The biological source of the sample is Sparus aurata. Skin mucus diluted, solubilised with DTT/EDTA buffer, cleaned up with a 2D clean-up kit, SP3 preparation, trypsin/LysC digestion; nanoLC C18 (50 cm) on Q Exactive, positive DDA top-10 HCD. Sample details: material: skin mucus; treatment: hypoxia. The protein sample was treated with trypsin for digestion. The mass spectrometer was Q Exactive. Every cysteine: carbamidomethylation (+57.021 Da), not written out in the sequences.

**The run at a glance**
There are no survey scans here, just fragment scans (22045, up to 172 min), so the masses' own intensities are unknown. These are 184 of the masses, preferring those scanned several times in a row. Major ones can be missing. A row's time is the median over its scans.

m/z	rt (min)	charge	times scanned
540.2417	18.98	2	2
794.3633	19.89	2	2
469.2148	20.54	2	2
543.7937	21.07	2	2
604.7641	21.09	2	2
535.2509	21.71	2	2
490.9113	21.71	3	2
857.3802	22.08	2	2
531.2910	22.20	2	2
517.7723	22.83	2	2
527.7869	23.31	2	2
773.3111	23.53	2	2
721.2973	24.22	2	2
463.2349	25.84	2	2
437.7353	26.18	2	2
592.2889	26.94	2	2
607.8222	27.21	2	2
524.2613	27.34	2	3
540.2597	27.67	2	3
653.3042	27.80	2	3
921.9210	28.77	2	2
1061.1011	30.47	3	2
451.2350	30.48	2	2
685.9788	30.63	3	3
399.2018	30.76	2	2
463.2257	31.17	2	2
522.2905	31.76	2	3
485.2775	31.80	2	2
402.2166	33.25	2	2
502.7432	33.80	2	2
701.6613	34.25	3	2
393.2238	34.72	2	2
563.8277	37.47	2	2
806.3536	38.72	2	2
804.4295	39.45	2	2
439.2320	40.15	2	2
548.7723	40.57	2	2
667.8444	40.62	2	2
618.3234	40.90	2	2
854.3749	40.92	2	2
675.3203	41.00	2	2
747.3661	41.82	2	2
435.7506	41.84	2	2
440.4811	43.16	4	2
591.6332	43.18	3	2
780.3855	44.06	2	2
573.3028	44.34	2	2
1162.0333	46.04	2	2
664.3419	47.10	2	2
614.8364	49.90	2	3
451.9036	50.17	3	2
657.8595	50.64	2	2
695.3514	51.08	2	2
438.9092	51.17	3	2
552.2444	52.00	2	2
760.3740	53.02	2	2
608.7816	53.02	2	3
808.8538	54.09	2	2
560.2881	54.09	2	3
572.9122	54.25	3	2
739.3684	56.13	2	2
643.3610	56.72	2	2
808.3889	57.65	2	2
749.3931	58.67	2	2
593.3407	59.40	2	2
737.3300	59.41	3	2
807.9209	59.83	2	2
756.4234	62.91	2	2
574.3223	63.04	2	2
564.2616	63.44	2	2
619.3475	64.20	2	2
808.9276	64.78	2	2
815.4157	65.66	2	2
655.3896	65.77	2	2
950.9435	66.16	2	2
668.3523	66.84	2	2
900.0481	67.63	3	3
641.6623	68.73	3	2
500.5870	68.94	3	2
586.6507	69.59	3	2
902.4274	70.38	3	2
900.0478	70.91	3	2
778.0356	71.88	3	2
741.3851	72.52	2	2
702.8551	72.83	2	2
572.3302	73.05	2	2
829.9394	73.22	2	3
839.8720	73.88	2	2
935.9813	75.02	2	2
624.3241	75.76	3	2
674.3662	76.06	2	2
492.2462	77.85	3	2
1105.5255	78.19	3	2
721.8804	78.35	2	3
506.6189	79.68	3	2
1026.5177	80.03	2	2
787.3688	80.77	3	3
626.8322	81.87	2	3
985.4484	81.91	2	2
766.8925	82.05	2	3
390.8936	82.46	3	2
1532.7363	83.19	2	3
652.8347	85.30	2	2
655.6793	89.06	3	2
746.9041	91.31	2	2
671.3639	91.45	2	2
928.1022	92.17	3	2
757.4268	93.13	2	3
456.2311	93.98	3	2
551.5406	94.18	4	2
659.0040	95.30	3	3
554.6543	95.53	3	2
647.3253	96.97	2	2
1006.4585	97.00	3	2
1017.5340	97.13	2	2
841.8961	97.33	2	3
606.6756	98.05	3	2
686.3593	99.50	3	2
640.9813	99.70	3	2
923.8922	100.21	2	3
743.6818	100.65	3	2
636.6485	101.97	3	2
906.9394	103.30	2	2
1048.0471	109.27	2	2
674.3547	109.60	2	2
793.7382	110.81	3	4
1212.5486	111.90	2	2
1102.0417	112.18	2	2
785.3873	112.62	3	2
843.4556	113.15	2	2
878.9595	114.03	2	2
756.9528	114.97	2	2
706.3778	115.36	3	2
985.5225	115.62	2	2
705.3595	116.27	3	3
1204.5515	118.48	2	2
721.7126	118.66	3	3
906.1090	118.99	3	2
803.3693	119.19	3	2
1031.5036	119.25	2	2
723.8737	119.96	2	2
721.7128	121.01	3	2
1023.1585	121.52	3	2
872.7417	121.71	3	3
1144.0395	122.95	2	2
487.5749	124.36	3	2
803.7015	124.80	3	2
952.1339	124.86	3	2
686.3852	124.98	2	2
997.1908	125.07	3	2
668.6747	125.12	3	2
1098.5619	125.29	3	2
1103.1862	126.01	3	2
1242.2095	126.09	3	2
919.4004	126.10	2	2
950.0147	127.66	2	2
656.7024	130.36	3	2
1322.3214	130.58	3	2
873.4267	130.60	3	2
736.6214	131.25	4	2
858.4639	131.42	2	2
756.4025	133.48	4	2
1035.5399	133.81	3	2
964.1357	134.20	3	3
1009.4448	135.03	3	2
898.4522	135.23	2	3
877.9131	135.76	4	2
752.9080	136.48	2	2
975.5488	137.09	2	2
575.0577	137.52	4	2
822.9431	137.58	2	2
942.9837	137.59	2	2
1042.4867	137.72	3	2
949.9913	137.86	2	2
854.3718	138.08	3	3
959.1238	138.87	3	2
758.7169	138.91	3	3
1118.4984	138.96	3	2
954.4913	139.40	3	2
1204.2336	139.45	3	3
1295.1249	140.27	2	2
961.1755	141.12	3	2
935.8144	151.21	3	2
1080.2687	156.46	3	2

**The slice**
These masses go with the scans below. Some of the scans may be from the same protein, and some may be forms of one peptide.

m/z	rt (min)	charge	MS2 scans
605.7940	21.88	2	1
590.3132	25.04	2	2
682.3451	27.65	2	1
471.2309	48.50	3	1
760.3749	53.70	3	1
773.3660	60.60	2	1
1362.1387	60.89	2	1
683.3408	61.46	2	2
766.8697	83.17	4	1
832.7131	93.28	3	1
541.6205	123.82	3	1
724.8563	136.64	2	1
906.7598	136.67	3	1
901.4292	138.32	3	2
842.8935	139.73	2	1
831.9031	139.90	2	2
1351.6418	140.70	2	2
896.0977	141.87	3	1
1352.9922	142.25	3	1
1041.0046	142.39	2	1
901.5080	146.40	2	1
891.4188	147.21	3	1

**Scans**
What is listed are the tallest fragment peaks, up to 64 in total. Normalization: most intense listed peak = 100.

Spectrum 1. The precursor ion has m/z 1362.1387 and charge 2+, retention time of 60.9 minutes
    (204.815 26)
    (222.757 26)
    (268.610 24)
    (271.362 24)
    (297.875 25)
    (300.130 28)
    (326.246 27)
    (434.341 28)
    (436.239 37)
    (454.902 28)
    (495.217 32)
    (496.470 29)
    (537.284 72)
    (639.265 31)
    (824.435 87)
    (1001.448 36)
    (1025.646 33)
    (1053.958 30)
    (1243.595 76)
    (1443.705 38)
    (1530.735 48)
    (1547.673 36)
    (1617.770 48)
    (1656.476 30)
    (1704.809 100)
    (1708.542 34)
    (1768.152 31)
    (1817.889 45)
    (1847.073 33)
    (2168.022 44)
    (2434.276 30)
Proposed peptide: GEGGGSISSSSLSSSSLSSSSASTVTSTTK, good
Identified fragments: 436.239 y4; 537.284 y5; 824.435 y8; 1001.448 b12-18; 1243.595 y13; 1443.705 y15; 1530.735 y16; 1617.770 y17; 1704.809 y18; 1817.889 y19

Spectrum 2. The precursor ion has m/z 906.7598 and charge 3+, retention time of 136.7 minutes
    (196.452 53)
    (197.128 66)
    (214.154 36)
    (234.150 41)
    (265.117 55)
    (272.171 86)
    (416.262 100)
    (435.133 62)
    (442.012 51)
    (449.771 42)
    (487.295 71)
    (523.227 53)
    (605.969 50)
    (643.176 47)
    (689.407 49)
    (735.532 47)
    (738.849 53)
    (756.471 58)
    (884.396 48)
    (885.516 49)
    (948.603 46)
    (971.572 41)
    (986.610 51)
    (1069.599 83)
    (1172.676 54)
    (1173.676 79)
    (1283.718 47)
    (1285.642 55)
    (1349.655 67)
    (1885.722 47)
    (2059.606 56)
Proposed peptide: YGM(+15.99)QLAGYQNQVGMM(+15.99)EEQLVQLR, speculative; YGM(+15.99)QLAGYQNQVGM(+15.99)MEEQLVQLR, speculative
Identified fragments, assuming the first: 416.262 y3; 756.471 y6; 885.516 y7; 1349.655 y11

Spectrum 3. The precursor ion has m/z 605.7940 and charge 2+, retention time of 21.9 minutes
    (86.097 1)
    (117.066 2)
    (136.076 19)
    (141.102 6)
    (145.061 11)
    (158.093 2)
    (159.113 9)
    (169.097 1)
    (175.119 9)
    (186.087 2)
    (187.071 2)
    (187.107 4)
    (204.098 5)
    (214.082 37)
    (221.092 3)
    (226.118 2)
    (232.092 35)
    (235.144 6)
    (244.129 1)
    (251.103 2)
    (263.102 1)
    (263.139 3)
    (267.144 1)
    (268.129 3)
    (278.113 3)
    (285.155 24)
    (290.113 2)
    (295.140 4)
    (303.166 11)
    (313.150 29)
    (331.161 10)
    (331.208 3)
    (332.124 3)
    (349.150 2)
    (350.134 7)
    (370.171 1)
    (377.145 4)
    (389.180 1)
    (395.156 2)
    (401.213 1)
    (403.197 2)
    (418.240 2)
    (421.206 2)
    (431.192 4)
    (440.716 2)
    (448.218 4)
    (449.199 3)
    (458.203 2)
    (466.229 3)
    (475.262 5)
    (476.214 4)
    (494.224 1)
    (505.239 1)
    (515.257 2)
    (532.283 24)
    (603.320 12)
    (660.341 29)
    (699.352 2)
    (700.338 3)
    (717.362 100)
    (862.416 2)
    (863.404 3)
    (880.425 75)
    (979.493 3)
Proposed peptide: SGSVYGGAGGSGVR, firm
Identified fragments: 117.066 a2; 136.076 imm Y; 145.061 b2; 158.093 y1-17; 159.113 internal SV-28; 169.097 internal SV-18; 175.119 y1; 186.087 internal GGA; 187.107 internal SV; 204.098 a3; 214.082 b3-18; 221.092 internal YG; 226.118 internal GSV-18; 232.092 b3; 235.144 internal VY-28; 244.129 internal GSV; 263.139 internal VY; 278.113 internal YGG; 303.166 a4; 313.150 b4-18; 331.161 b4; 331.208 y3; 349.150 internal YGGA; 401.213 y4-17; 418.240 y4; 440.716 y10^2; 466.229 a5; 475.262 y5; 476.214 b5-18; 494.224 b5; 515.257 y6-17; 532.283 y6; 603.320 y7; 660.341 y8; 699.352 y9-18; 700.338 y9-17; 717.362 y9; 862.416 y10-18; 863.404 y10-17; 880.425 y10; 979.493 y11

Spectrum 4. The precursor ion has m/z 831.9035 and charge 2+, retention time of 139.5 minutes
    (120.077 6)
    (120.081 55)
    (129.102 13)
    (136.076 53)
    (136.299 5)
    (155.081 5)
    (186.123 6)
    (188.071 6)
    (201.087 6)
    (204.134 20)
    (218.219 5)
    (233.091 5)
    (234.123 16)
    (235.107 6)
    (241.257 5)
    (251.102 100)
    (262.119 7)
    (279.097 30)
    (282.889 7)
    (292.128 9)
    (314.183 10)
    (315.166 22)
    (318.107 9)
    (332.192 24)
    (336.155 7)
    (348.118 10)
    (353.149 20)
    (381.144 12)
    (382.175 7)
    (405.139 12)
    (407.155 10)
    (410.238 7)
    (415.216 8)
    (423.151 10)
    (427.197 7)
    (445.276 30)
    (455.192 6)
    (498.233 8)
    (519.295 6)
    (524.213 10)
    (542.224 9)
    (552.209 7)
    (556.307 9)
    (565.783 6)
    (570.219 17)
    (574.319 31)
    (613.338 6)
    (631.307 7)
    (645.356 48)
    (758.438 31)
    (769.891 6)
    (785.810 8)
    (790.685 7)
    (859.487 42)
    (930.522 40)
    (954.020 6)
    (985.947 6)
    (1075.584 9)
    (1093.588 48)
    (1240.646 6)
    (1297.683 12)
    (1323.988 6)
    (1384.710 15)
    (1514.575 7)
Proposed peptide: DYSGFYATIAELQGK, firm
Identified fragments: 120.081 imm F; 129.102 y1-18; 136.076 imm Y; 186.123 y2-18; 201.087 internal AE; 204.134 y2; 235.107 internal YA; 251.102 a2; 279.097 b2; 292.128 internal SGF; 314.183 y3-18; 315.166 y3-17; 332.192 y3; 336.155 internal YAT; 348.118 b3-18; 382.175 internal FYA; 405.139 b4-18; 415.216 internal TIAE; 423.151 b4; 445.276 y4; 455.192 internal YSGF; 542.224 a5; 552.209 b5-18; 556.307 y5-18; 570.219 b5; 574.319 y5; 645.356 y6; 758.438 y7; 859.487 y8; 930.522 y9; 1075.584 y10-18; 1093.588 y10; 1240.646 y11; 1297.683 y12; 1384.710 y13

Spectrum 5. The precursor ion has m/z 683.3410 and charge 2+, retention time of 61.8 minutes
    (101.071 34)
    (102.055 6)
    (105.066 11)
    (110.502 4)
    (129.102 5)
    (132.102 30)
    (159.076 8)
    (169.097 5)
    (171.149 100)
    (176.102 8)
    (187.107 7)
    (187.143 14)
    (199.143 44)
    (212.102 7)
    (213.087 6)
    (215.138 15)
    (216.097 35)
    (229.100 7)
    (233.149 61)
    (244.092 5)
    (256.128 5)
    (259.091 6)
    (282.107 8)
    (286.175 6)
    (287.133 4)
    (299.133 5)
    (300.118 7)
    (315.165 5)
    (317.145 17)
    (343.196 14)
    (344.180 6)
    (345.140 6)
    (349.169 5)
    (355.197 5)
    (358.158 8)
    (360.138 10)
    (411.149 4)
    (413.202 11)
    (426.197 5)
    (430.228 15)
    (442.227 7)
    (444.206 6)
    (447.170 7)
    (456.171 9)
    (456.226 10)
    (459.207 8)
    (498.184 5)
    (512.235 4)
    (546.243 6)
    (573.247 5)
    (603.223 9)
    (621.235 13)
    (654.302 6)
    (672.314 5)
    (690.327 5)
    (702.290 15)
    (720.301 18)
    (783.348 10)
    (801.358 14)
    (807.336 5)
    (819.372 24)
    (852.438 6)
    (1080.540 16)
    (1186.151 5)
Proposed peptide: VVSSSTEEVSQTL, firm
Identified fragments: 101.071 imm Q; 102.055 imm E; 132.102 y1; 169.097 internal VS-18; 171.149 a2; 187.107 internal VS; 199.143 b2; 215.138 y2-18; 216.097 internal SQ; 233.149 y2; 259.091 internal EE; 286.175 b3; 299.133 internal SQT-18; 315.165 internal VSQ; 317.145 internal SQT; 343.196 y3-18; 344.180 y3-17; 355.197 b4-18; 358.158 internal EEV; 360.138 internal TEE; 430.228 y4-18; 442.227 b5-18; 444.206 internal EVSQ; 447.170 internal STEE; 459.207 internal TEEV; 672.314 b7-18; 690.327 b7; 801.358 b8-18; 819.372 b8

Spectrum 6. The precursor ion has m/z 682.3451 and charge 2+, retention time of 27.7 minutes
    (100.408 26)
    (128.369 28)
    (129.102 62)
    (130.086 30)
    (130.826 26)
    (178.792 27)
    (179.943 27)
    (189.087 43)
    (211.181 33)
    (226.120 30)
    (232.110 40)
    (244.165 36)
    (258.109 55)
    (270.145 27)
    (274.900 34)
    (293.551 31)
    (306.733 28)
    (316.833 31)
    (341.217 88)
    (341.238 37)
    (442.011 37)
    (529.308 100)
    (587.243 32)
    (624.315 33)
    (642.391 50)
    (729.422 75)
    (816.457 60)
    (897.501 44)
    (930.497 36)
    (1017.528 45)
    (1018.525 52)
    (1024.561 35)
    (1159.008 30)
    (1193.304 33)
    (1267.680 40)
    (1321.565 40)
Proposed peptide: TSSASNSSLPAVSR, firm
Identified fragments: 189.087 b2; 258.109 b3-18; 529.308 y5; 642.391 y6; 729.422 y7; 816.457 y8; 930.497 y9; 1017.528 y10; 1018.525 y10 M+1

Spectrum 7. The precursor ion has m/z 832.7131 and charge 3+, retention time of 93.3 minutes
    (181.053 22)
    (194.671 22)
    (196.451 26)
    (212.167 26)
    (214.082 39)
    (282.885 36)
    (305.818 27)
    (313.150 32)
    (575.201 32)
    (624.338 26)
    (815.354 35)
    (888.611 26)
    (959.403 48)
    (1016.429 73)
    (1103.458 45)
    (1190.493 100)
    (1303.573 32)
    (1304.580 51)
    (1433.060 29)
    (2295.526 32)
Proposed peptide: SGSVYGGAGGSGVRISSGGSSMSMFGR selected as M+1, tentative
Identified fragments: 214.082 b3-18; 313.150 b4-18; 815.354 y7; 959.403 y9; 1016.429 y10; 1103.458 y11; 1190.493 y12; 1303.573 y13; 1304.580 y13 M+1

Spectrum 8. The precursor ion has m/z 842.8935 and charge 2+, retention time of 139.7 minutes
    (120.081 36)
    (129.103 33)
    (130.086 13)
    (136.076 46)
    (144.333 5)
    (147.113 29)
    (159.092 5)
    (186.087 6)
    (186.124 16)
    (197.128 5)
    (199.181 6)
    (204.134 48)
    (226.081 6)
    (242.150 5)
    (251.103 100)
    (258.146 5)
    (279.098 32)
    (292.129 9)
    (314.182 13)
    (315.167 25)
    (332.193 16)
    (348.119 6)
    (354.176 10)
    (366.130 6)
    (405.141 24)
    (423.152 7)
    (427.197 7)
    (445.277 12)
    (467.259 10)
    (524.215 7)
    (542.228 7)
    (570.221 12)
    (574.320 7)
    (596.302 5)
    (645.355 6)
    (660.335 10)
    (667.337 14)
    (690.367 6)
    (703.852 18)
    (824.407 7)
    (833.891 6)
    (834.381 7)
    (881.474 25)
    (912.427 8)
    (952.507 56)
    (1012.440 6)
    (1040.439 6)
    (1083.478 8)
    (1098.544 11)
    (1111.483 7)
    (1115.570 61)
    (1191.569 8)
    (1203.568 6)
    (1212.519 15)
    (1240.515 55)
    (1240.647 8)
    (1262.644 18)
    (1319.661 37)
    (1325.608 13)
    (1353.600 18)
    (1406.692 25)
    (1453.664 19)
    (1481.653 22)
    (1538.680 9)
Proposed peptide: no peptide assigned

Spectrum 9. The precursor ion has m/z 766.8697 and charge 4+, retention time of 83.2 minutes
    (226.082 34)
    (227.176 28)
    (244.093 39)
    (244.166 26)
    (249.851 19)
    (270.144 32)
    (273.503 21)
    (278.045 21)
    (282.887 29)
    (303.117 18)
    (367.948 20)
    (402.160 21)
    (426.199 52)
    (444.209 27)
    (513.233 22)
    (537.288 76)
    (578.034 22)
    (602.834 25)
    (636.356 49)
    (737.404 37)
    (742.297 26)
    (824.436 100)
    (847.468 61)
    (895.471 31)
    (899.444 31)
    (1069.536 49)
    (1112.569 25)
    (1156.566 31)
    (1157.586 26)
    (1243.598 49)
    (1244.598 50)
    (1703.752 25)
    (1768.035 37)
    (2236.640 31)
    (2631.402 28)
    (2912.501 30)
Compared with scan 1, this peptide measures about 341.19 Da heavier. Shared peaks include that scan's y5, y8 and y13.
Proposed peptide: LLDGEGGGSISSSSLSSSSLSSSSASTVTSTTK, good
Identified fragments: 226.082 internal GEG-18; 227.176 b2; 244.093 internal GEG; 537.288 y5; 636.356 y6; 737.404 y7; 824.436 y8; 895.471 y9; 899.444 b10; 1069.536 y11; 1156.566 y12; 1243.598 y13; 1244.598 y13 M+1

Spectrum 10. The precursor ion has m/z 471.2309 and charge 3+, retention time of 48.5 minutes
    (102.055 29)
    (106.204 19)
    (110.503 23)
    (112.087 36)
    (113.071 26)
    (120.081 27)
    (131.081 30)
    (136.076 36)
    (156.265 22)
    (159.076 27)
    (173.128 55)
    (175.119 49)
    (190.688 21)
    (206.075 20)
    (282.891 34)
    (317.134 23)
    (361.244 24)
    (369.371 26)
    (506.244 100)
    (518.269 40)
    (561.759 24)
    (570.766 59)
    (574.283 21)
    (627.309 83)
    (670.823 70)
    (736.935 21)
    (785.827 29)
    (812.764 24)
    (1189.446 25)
Proposed peptide: ASLEGTLAETQNR and a sodium ion in place of a proton (+21.982 Da), position not fixed by the fragments, good
Identified fragments: 102.055 imm E; 112.087 imm R-17; 131.081 a2; 159.076 b2; 175.119 y1; 506.244 y9^2; 518.269 y4; 561.759 y10-18^2; 570.766 y10^2; 627.309 y11^2; 670.823 y12^2

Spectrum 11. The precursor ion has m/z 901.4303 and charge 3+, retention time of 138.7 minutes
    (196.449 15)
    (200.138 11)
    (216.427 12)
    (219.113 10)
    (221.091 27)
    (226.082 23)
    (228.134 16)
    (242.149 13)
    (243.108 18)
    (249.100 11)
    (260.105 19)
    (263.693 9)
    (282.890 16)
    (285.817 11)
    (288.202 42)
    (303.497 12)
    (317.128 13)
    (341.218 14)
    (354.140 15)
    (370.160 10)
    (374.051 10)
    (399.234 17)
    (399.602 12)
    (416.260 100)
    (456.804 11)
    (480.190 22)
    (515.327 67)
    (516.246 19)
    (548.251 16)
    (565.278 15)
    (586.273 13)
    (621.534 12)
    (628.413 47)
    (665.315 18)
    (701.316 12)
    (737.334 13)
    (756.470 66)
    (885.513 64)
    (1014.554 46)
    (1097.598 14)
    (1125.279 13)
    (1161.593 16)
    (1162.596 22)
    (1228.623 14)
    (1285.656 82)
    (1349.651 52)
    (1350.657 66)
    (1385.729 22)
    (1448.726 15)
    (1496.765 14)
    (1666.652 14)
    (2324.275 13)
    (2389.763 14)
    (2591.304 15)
Proposed peptide: YGMQLAGYQNQVGMM(+15.99)EEQLVQLR, good
Identified fragments: 200.138 internal QV-28; 221.091 b2; 228.134 internal QV; 242.149 internal QL; 243.108 internal QN; 260.105 internal MQ; 288.202 y2; 317.128 internal GMQ; 341.218 internal QLV; 399.234 y3-17; 416.260 y3; 480.190 b4; 515.327 y4; 628.413 y5; 756.470 y6; 885.513 y7; 1014.554 y8; 1097.598 y9-64; 1161.593 y9; 1162.596 y9 M+1; 1285.656 y11-64; 1349.651 y11; 1350.657 y11 M+1; 1448.726 y12

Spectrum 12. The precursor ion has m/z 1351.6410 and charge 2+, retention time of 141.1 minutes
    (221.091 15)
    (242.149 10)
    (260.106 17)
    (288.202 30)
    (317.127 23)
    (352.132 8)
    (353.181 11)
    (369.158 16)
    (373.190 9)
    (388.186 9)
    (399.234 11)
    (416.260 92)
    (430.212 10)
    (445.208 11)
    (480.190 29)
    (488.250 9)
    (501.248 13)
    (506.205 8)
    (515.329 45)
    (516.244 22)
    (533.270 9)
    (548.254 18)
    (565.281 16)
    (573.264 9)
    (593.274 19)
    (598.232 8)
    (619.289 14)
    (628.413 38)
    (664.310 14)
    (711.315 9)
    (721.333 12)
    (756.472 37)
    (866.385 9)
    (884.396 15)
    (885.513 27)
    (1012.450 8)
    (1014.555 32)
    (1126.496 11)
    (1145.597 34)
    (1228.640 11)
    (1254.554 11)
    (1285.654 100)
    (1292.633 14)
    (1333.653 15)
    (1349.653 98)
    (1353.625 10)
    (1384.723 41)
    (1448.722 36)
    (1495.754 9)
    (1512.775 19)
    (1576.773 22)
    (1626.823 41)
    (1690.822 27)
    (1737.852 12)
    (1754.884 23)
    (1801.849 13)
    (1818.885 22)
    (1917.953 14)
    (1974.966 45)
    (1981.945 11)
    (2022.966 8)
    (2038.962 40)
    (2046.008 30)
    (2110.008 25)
The same neutral mass as scan 11, at another charge, but 2 min later. A modification may sit on another residue here, which would move the fragments between the two sites. The peaks in common include scan 11's y3, y4, y5, y6, y7, y8, y11 and y12.
Proposed peptide: YGMQLAGYQNQVGM(+15.99)MEEQLVQLR, good
Identified fragments: 221.091 b2; 242.149 internal QL; 260.106 internal MQ; 288.202 y2; 317.127 internal GMQ; 352.132 b3; 373.190 internal MQL; 399.234 y3-17; 416.260 y3; 430.212 internal GMQL; 480.190 b4; 515.329 y4; 565.281 a5; 593.274 b5; 628.413 y5; 664.310 b6; 721.333 b7; 756.472 y6; 866.385 b8-18; 884.396 b8; 885.513 y7; 1012.450 b9; 1014.555 y8; 1126.496 b10; 1145.597 y9; 1228.640 y10-64; 1254.554 b11; 1285.654 y11-64; 1292.633 y10; 1349.653 y11; 1353.625 b12; 1384.723 y12-64; 1448.722 y12; 1512.775 y13-64; 1576.773 y13; 1626.823 y14-64; 1690.822 y14; 1754.884 y15-64; 1801.849 y15-17; 1818.885 y15; 1917.953 y16-64; 1974.966 y17-64; 1981.945 y16; 2038.962 y17; 2046.008 y18-64; 2110.008 y18

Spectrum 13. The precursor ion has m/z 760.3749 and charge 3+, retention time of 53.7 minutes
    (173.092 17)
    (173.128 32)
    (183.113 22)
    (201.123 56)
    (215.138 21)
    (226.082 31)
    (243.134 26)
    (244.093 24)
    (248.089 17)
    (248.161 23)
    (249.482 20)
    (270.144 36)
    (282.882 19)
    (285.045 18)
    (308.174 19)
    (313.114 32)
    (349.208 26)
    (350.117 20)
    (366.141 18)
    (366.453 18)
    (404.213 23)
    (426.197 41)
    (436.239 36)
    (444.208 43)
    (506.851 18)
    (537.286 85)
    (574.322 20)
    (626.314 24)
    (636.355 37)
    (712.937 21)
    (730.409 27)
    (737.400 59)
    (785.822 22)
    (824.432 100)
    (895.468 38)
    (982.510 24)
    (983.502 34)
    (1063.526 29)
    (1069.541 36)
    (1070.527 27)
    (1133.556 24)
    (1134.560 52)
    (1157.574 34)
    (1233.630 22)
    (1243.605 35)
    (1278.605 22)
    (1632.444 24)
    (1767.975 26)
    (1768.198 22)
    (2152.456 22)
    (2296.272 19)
Relative to scan 1, this peptide measures about 444.16 Da lighter. Recurring here: scan 1's y4, y5, y8 and y13.
Proposed peptide: ISSSSLSSSSLSSSSASTVTSTTK, firm
Identified fragments: 173.128 a2; 183.113 b2-18; 201.123 b2; 248.161 y2; 270.144 b3-18; 349.208 y3; 404.213 y8-17^2; 436.239 y4; 444.208 b5-18; 537.286 y5; 636.355 y6; 737.400 y7; 824.432 y8; 895.468 y9; 982.510 y10; 1069.541 y11; 1243.605 y13

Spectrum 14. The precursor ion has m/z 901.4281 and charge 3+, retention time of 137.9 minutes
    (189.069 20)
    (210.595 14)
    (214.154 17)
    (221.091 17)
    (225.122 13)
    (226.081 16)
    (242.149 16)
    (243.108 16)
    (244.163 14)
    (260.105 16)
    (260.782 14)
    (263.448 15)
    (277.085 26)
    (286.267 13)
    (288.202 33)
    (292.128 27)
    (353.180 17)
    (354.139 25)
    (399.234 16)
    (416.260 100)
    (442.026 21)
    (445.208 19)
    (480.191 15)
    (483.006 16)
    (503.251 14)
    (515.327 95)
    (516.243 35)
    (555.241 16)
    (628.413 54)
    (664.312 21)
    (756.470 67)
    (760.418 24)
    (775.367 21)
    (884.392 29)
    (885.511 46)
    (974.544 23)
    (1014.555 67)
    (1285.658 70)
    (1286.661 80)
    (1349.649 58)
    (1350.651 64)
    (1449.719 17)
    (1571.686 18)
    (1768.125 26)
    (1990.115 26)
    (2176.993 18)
Same neutral mass as scan 12, at another charge, but 3 min earlier. A modification may sit on another residue here, which would move the fragments between the two sites. Shared peaks include that scan's y2, y3, y4, y5, y6, y7, y8 and y11.
Proposed peptide: YGMQLAGYQNQVGMM(+15.99)EEQLVQLR, tentative; YGMQLAGYQNQVGM(+15.99)MEEQLVQLR, tentative
Identified fragments, assuming the first: 189.069 internal GM; 214.154 internal QL-28; 221.091 b2; 242.149 internal QL; 243.108 internal QN; 260.105 internal MQ; 277.085 internal M(+15.99)E; 288.202 y2; 292.128 internal YQ; 399.234 y3-17; 416.260 y3; 480.191 b4; 515.327 y4; 628.413 y5; 664.312 b6; 756.470 y6; 884.392 b8; 885.511 y7; 1014.555 y8; 1285.658 y11-64; 1286.661 y11-64 M+1; 1349.649 y11; 1350.651 y11 M+1

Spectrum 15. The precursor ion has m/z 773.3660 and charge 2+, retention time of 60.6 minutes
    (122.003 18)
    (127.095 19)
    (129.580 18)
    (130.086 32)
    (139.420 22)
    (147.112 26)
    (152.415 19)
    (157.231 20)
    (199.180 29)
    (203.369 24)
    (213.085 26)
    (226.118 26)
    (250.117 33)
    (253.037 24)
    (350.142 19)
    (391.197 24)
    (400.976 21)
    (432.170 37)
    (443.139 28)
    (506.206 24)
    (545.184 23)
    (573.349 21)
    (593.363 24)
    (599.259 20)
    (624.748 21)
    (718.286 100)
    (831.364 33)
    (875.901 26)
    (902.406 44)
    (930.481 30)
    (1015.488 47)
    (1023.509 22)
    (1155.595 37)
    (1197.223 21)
Proposed peptide: TSNEVIAIPDDDEK, firm
Identified fragments: 130.086 y1-17; 147.112 y1; 432.170 b4; 443.139 internal PDDD; 506.206 y4; 718.286 y6; 831.364 y7; 902.406 y8; 1015.488 y9

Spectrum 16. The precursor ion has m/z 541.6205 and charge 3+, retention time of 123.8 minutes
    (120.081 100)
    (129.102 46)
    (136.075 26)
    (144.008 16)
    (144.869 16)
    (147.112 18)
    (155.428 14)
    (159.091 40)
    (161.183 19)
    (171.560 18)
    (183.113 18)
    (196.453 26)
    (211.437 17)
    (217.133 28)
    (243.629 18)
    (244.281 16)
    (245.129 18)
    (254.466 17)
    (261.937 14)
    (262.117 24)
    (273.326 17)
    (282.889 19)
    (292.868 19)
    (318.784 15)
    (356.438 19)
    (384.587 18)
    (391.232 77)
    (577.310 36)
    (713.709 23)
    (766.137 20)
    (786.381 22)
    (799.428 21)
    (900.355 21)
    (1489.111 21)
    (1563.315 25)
Proposed peptide: NFKPANNFLWPFK, good
Identified fragments: 120.081 imm F; 129.102 y1-18; 147.112 y1; 159.091 imm W; 262.117 b2; 391.232 y3; 577.310 y4; 786.381 b7

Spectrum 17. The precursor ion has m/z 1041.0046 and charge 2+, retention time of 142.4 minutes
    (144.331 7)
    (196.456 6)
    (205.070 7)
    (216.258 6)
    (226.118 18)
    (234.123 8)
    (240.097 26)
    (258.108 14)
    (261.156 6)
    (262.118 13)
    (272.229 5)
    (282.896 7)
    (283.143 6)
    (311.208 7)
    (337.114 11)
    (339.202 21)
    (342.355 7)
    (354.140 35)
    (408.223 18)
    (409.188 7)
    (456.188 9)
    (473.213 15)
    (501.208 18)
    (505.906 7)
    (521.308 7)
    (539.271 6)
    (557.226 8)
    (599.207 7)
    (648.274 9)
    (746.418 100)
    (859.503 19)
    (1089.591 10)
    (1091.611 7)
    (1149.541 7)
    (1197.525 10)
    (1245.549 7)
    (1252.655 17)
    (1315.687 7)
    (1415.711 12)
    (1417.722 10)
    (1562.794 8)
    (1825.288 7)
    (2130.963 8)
Proposed peptide: EQNFFYYTEIPQIFNK, firm
Identified fragments: 226.118 internal PQ; 234.123 internal NF-28; 240.097 b2-18; 258.108 b2; 261.156 y2; 262.118 internal NF; 339.202 internal IPQ; 354.140 b3-18; 408.223 y3; 409.188 internal NFF; 501.208 b4-18; 521.308 y4; 557.226 internal YYTE; 648.274 b5-18; 746.418 y6; 859.503 y7; 1089.591 y9; 1252.655 y10; 1415.711 y11; 1562.794 y12

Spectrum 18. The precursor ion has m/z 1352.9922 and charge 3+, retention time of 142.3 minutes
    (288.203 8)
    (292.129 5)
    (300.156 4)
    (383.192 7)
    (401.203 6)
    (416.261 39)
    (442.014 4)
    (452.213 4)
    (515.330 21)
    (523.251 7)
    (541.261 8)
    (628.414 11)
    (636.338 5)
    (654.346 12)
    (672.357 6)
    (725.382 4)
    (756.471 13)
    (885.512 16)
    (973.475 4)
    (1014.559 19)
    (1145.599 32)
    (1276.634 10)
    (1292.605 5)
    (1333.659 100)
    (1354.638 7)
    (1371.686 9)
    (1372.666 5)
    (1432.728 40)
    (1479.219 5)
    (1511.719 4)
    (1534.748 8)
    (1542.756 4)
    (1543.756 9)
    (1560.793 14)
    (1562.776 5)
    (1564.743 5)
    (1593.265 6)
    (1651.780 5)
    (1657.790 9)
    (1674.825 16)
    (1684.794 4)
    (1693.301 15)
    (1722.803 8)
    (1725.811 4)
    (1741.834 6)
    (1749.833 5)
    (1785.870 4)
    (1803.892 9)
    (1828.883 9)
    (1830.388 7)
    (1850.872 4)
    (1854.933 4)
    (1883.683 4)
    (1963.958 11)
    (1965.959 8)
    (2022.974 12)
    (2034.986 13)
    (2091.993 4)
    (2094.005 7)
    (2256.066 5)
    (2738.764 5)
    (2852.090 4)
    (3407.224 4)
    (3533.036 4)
Relative to scan 11, the neutral mass is about 1354.69 Da heavier. Recurring here: scan 11's y2, y3, y4, y5, y6, y7 and y8.
Proposed peptide: ASLEGTLAETQNRYGMQLAGYQNQVGMMEEQLVQLR, firm
Identified fragments: 288.203 y2; 292.129 internal YQ; 300.156 internal LEG; 383.192 b4-18; 401.203 b4; 416.261 y3; 515.330 y4; 541.261 b6-18; 628.414 y5; 654.346 b7-18; 672.357 b7; 725.382 b8-18; 756.471 y6; 885.512 y7; 973.475 b10; 1014.559 y8; 1145.599 y9; 1276.634 y10; 1333.659 y11; 1371.686 b13; 1432.728 y12; 1534.748 b14; 1542.756 y26^2; 1543.756 y13-17; 1560.793 y13; 1593.265 y27^2; 1657.790 y28^2; 1674.825 y14; 1684.794 y29-17^2; 1693.301 y29^2; 1722.803 b16; 1749.833 y30^2; 1785.870 y15-17; 1828.883 y32^2; 1850.872 b17; 1963.958 b18; 1965.959 y16; 2022.974 y17; 2034.986 b19; 2091.993 b20; 2094.005 y18

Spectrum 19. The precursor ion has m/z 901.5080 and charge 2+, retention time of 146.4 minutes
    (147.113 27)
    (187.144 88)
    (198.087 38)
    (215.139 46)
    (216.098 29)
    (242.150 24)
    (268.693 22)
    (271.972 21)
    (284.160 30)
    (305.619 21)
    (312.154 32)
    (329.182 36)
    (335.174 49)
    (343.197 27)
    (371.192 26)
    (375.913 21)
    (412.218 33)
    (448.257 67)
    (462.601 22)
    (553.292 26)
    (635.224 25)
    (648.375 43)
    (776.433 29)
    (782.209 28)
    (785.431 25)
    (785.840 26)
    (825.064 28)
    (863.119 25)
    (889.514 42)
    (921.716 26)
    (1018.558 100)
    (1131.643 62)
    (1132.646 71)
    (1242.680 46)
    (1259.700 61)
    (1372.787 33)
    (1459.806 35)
Proposed peptide: TLQSLQIELQSLLGMK, firm
Identified fragments: 147.113 y1; 187.144 a2; 198.087 internal QS-18; 215.139 b2; 216.098 internal QS; 242.150 internal LQ; 329.182 internal LQS; 335.174 y3; 343.197 b3; 371.192 internal QIE; 412.218 b4-18; 448.257 y4; 648.375 y6; 776.433 y7; 785.431 y14-18^2; 889.514 y8; 1018.558 y9; 1131.643 y10; 1132.646 y10 M+1; 1242.680 y11-17; 1259.700 y11; 1372.787 y12; 1459.806 y13

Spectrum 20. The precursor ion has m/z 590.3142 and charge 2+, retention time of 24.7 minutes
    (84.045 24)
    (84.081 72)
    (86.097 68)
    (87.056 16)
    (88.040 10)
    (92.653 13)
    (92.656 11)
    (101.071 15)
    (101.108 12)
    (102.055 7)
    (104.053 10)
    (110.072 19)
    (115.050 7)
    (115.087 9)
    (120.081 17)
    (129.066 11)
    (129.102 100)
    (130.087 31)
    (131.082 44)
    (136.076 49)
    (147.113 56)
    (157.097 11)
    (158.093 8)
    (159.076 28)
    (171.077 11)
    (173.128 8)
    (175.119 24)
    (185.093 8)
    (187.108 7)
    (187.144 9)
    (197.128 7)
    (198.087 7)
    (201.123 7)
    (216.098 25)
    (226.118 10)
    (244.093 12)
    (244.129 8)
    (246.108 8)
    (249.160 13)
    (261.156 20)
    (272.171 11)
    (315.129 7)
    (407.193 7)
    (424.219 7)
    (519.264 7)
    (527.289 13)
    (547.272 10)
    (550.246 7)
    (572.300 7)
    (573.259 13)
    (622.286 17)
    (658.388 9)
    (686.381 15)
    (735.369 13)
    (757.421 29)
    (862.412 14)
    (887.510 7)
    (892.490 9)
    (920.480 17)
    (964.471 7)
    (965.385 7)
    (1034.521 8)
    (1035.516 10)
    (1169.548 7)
Proposed peptide: none found

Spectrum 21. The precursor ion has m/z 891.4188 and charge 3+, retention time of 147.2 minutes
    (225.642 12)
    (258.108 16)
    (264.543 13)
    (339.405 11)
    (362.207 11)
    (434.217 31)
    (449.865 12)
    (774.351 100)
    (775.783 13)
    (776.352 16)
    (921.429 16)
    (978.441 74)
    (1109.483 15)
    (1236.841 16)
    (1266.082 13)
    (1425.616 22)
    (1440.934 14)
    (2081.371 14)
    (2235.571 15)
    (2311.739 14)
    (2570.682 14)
Proposed peptide: SSTLQEFVQNLSQTMGFPQDQMR, good
Identified fragments: 258.108 b3-18; 434.217 y3; 774.351 y6; 776.352 b7-17; 921.429 y7; 978.441 y8; 1109.483 y9; 1425.616 y12

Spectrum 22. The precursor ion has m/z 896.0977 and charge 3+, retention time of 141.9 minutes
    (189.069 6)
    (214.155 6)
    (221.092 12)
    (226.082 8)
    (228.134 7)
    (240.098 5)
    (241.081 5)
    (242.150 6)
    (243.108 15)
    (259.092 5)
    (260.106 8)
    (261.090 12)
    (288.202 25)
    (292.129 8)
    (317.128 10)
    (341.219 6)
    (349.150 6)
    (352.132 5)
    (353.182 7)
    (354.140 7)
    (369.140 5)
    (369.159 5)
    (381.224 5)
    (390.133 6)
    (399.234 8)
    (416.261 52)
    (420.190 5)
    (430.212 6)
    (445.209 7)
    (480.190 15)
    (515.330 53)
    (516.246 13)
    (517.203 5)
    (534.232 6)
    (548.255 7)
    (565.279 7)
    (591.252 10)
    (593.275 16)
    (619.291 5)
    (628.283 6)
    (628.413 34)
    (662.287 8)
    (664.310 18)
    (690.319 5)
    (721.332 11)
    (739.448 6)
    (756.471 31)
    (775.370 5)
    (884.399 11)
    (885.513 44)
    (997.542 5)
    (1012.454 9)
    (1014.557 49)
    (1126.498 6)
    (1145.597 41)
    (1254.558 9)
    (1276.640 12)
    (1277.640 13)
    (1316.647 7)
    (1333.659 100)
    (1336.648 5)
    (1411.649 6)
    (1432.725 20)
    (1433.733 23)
Relative to scan 12, this peptide measures about 16.00 Da lighter. The peaks in common include scan 12's y2, y3, y4, y5, y6, y7, y8 and y9. Shifted by that mass: scan 12's y10 to 1276.640, y11 to 1333.659, y12 to 1432.725.
Proposed peptide: YGMQLAGYQNQVGMMEEQLVQLR, firm
Identified fragments: 189.069 internal GM; 214.155 internal QL-28; 221.092 b2; 228.134 internal QV; 241.081 internal EE-18; 242.150 internal QL; 243.108 internal QN; 259.092 internal EE; 260.106 internal MQ; 261.090 internal ME; 288.202 y2; 292.129 internal YQ; 317.128 internal GMQ; 341.219 internal QLV; 349.150 internal GYQ; 352.132 b3; 390.133 internal MEE; 399.234 y3-17; 416.261 y3; 420.190 internal AGYQ; 430.212 internal GMQL; 480.190 b4; 515.330 y4; 534.232 internal YQNQ; 565.279 a5; 593.275 b5; 628.413 y5; 664.310 b6; 721.332 b7; 739.448 y6-17; 756.471 y6; 884.399 b8; 885.513 y7; 1012.454 b9; 1014.557 y8; 1126.498 b10; 1145.597 y9; 1254.558 b11; 1276.640 y10; 1277.640 y10 M+1; 1333.659 y11; 1432.725 y12; 1433.733 y12 M+1

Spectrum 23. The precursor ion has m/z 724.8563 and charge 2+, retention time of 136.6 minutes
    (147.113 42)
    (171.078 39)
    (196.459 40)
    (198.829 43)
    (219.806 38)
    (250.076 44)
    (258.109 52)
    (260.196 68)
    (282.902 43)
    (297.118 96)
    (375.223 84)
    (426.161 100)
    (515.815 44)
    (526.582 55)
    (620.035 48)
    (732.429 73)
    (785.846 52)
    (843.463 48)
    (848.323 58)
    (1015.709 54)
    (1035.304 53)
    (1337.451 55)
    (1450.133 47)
Proposed peptide: (-17.03)-QGQEYQMLLDIK, firm
Identified fragments: 147.113 y1; 258.109 internal QE; 260.196 y2; 297.118 b3; 375.223 y3; 426.161 b4; 732.429 y6; 843.463 y7-17; 848.323 b7

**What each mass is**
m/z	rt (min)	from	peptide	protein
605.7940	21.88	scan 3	SGSVYGGAGGSGVR	Keratin, type I cytoskeletal 13-like (A0A671WEC4) (or a close relative)
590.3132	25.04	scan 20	unlabelled	-
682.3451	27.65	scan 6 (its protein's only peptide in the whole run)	TSSASNSSLPAVSR	NHERF1 (rests on one peptide)
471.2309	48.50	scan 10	ASLEGTLAETQNR with a sodium ion in place of a proton (+21.982 Da); the site is not settled	Keratin, type I cytoskeletal 13-like (A0A671WEC4) (or a close relative)
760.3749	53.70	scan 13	ISSSSLSSSSLSSSSASTVTSTTK	Keratin, type I cytoskeletal 13-like (A0A671WEC4) (or a close relative)
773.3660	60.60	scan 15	TSNEVIAIPDDDEK	CHD4
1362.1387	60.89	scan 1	GEGGGSISSSSLSSSSLSSSSASTVTSTTK	Keratin, type I cytoskeletal 13-like (A0A671WEC4) (or a close relative)
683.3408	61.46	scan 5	VVSSSTEEVSQTL	Keratin, type I cytoskeletal 13-like (A0A671WEC4) (or a close relative)
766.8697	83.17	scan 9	LLDGEGGGSISSSSLSSSSLSSSSASTVTSTTK	Keratin, type I cytoskeletal 13-like (A0A671WEC4) (or a close relative)
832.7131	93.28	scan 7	SGSVYGGAGGSGVRISSGGSSMSMFGR selected as M+1 (uncertain)	Keratin, type I cytoskeletal 13-like (A0A671WEC4) (or a close relative), if the peptide is right
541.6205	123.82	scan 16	NFKPANNFLWPFK	RPL7
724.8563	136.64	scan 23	(-17.03)-QGQEYQMLLDIK	a variant or close relative of Keratin, type I cytoskeletal 13-like (A0A671WEC4)
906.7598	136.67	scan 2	YGM(+15.99)QLAGYQNQVGMM(+15.99)EEQLVQLR (only a guess)	Keratin, type I cytoskeletal 13-like (A0A671WEC4) (or a close relative), if the peptide is right
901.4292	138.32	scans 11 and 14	YGMQLAGYQNQVGMM(+15.99)EEQLVQLR	Keratin, type I cytoskeletal 13-like (A0A671WEC4) (or a close relative)
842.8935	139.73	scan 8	unlabelled	-
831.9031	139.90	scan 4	DYSGFYATIAELQGK	Keratin, type I cytoskeletal 13-like (A0A671WEC4) (or a close relative)
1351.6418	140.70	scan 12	YGMQLAGYQNQVGM(+15.99)MEEQLVQLR	Keratin, type I cytoskeletal 13-like (A0A671WEC4) (or a close relative)
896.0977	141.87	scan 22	YGMQLAGYQNQVGMMEEQLVQLR	Keratin, type I cytoskeletal 13-like (A0A671WEC4) (or a close relative)
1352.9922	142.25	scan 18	ASLEGTLAETQNRYGMQLAGYQNQVGMMEEQLVQLR	Keratin, type I cytoskeletal 13-like (A0A671WEC4) (or a close relative)
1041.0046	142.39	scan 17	EQNFFYYTEIPQIFNK	TRIP10
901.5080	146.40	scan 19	TLQSLQIELQSLLGMK	a variant or close relative of Keratin, type I cytoskeletal 13-like (A0A671WEC4)
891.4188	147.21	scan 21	SSTLQEFVQNLSQTMGFPQDQMR	USP7

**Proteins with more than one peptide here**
- Scans 1, 3, 4, 5, 9, 10, 11, 12, 13, 14, 18, 19, 22 and 23: 11 peptides of Keratin, type I cytoskeletal 13-like (LOC115575999, A0A671WEC4) or of its close relatives. Scans 2 and 7 may belong here too.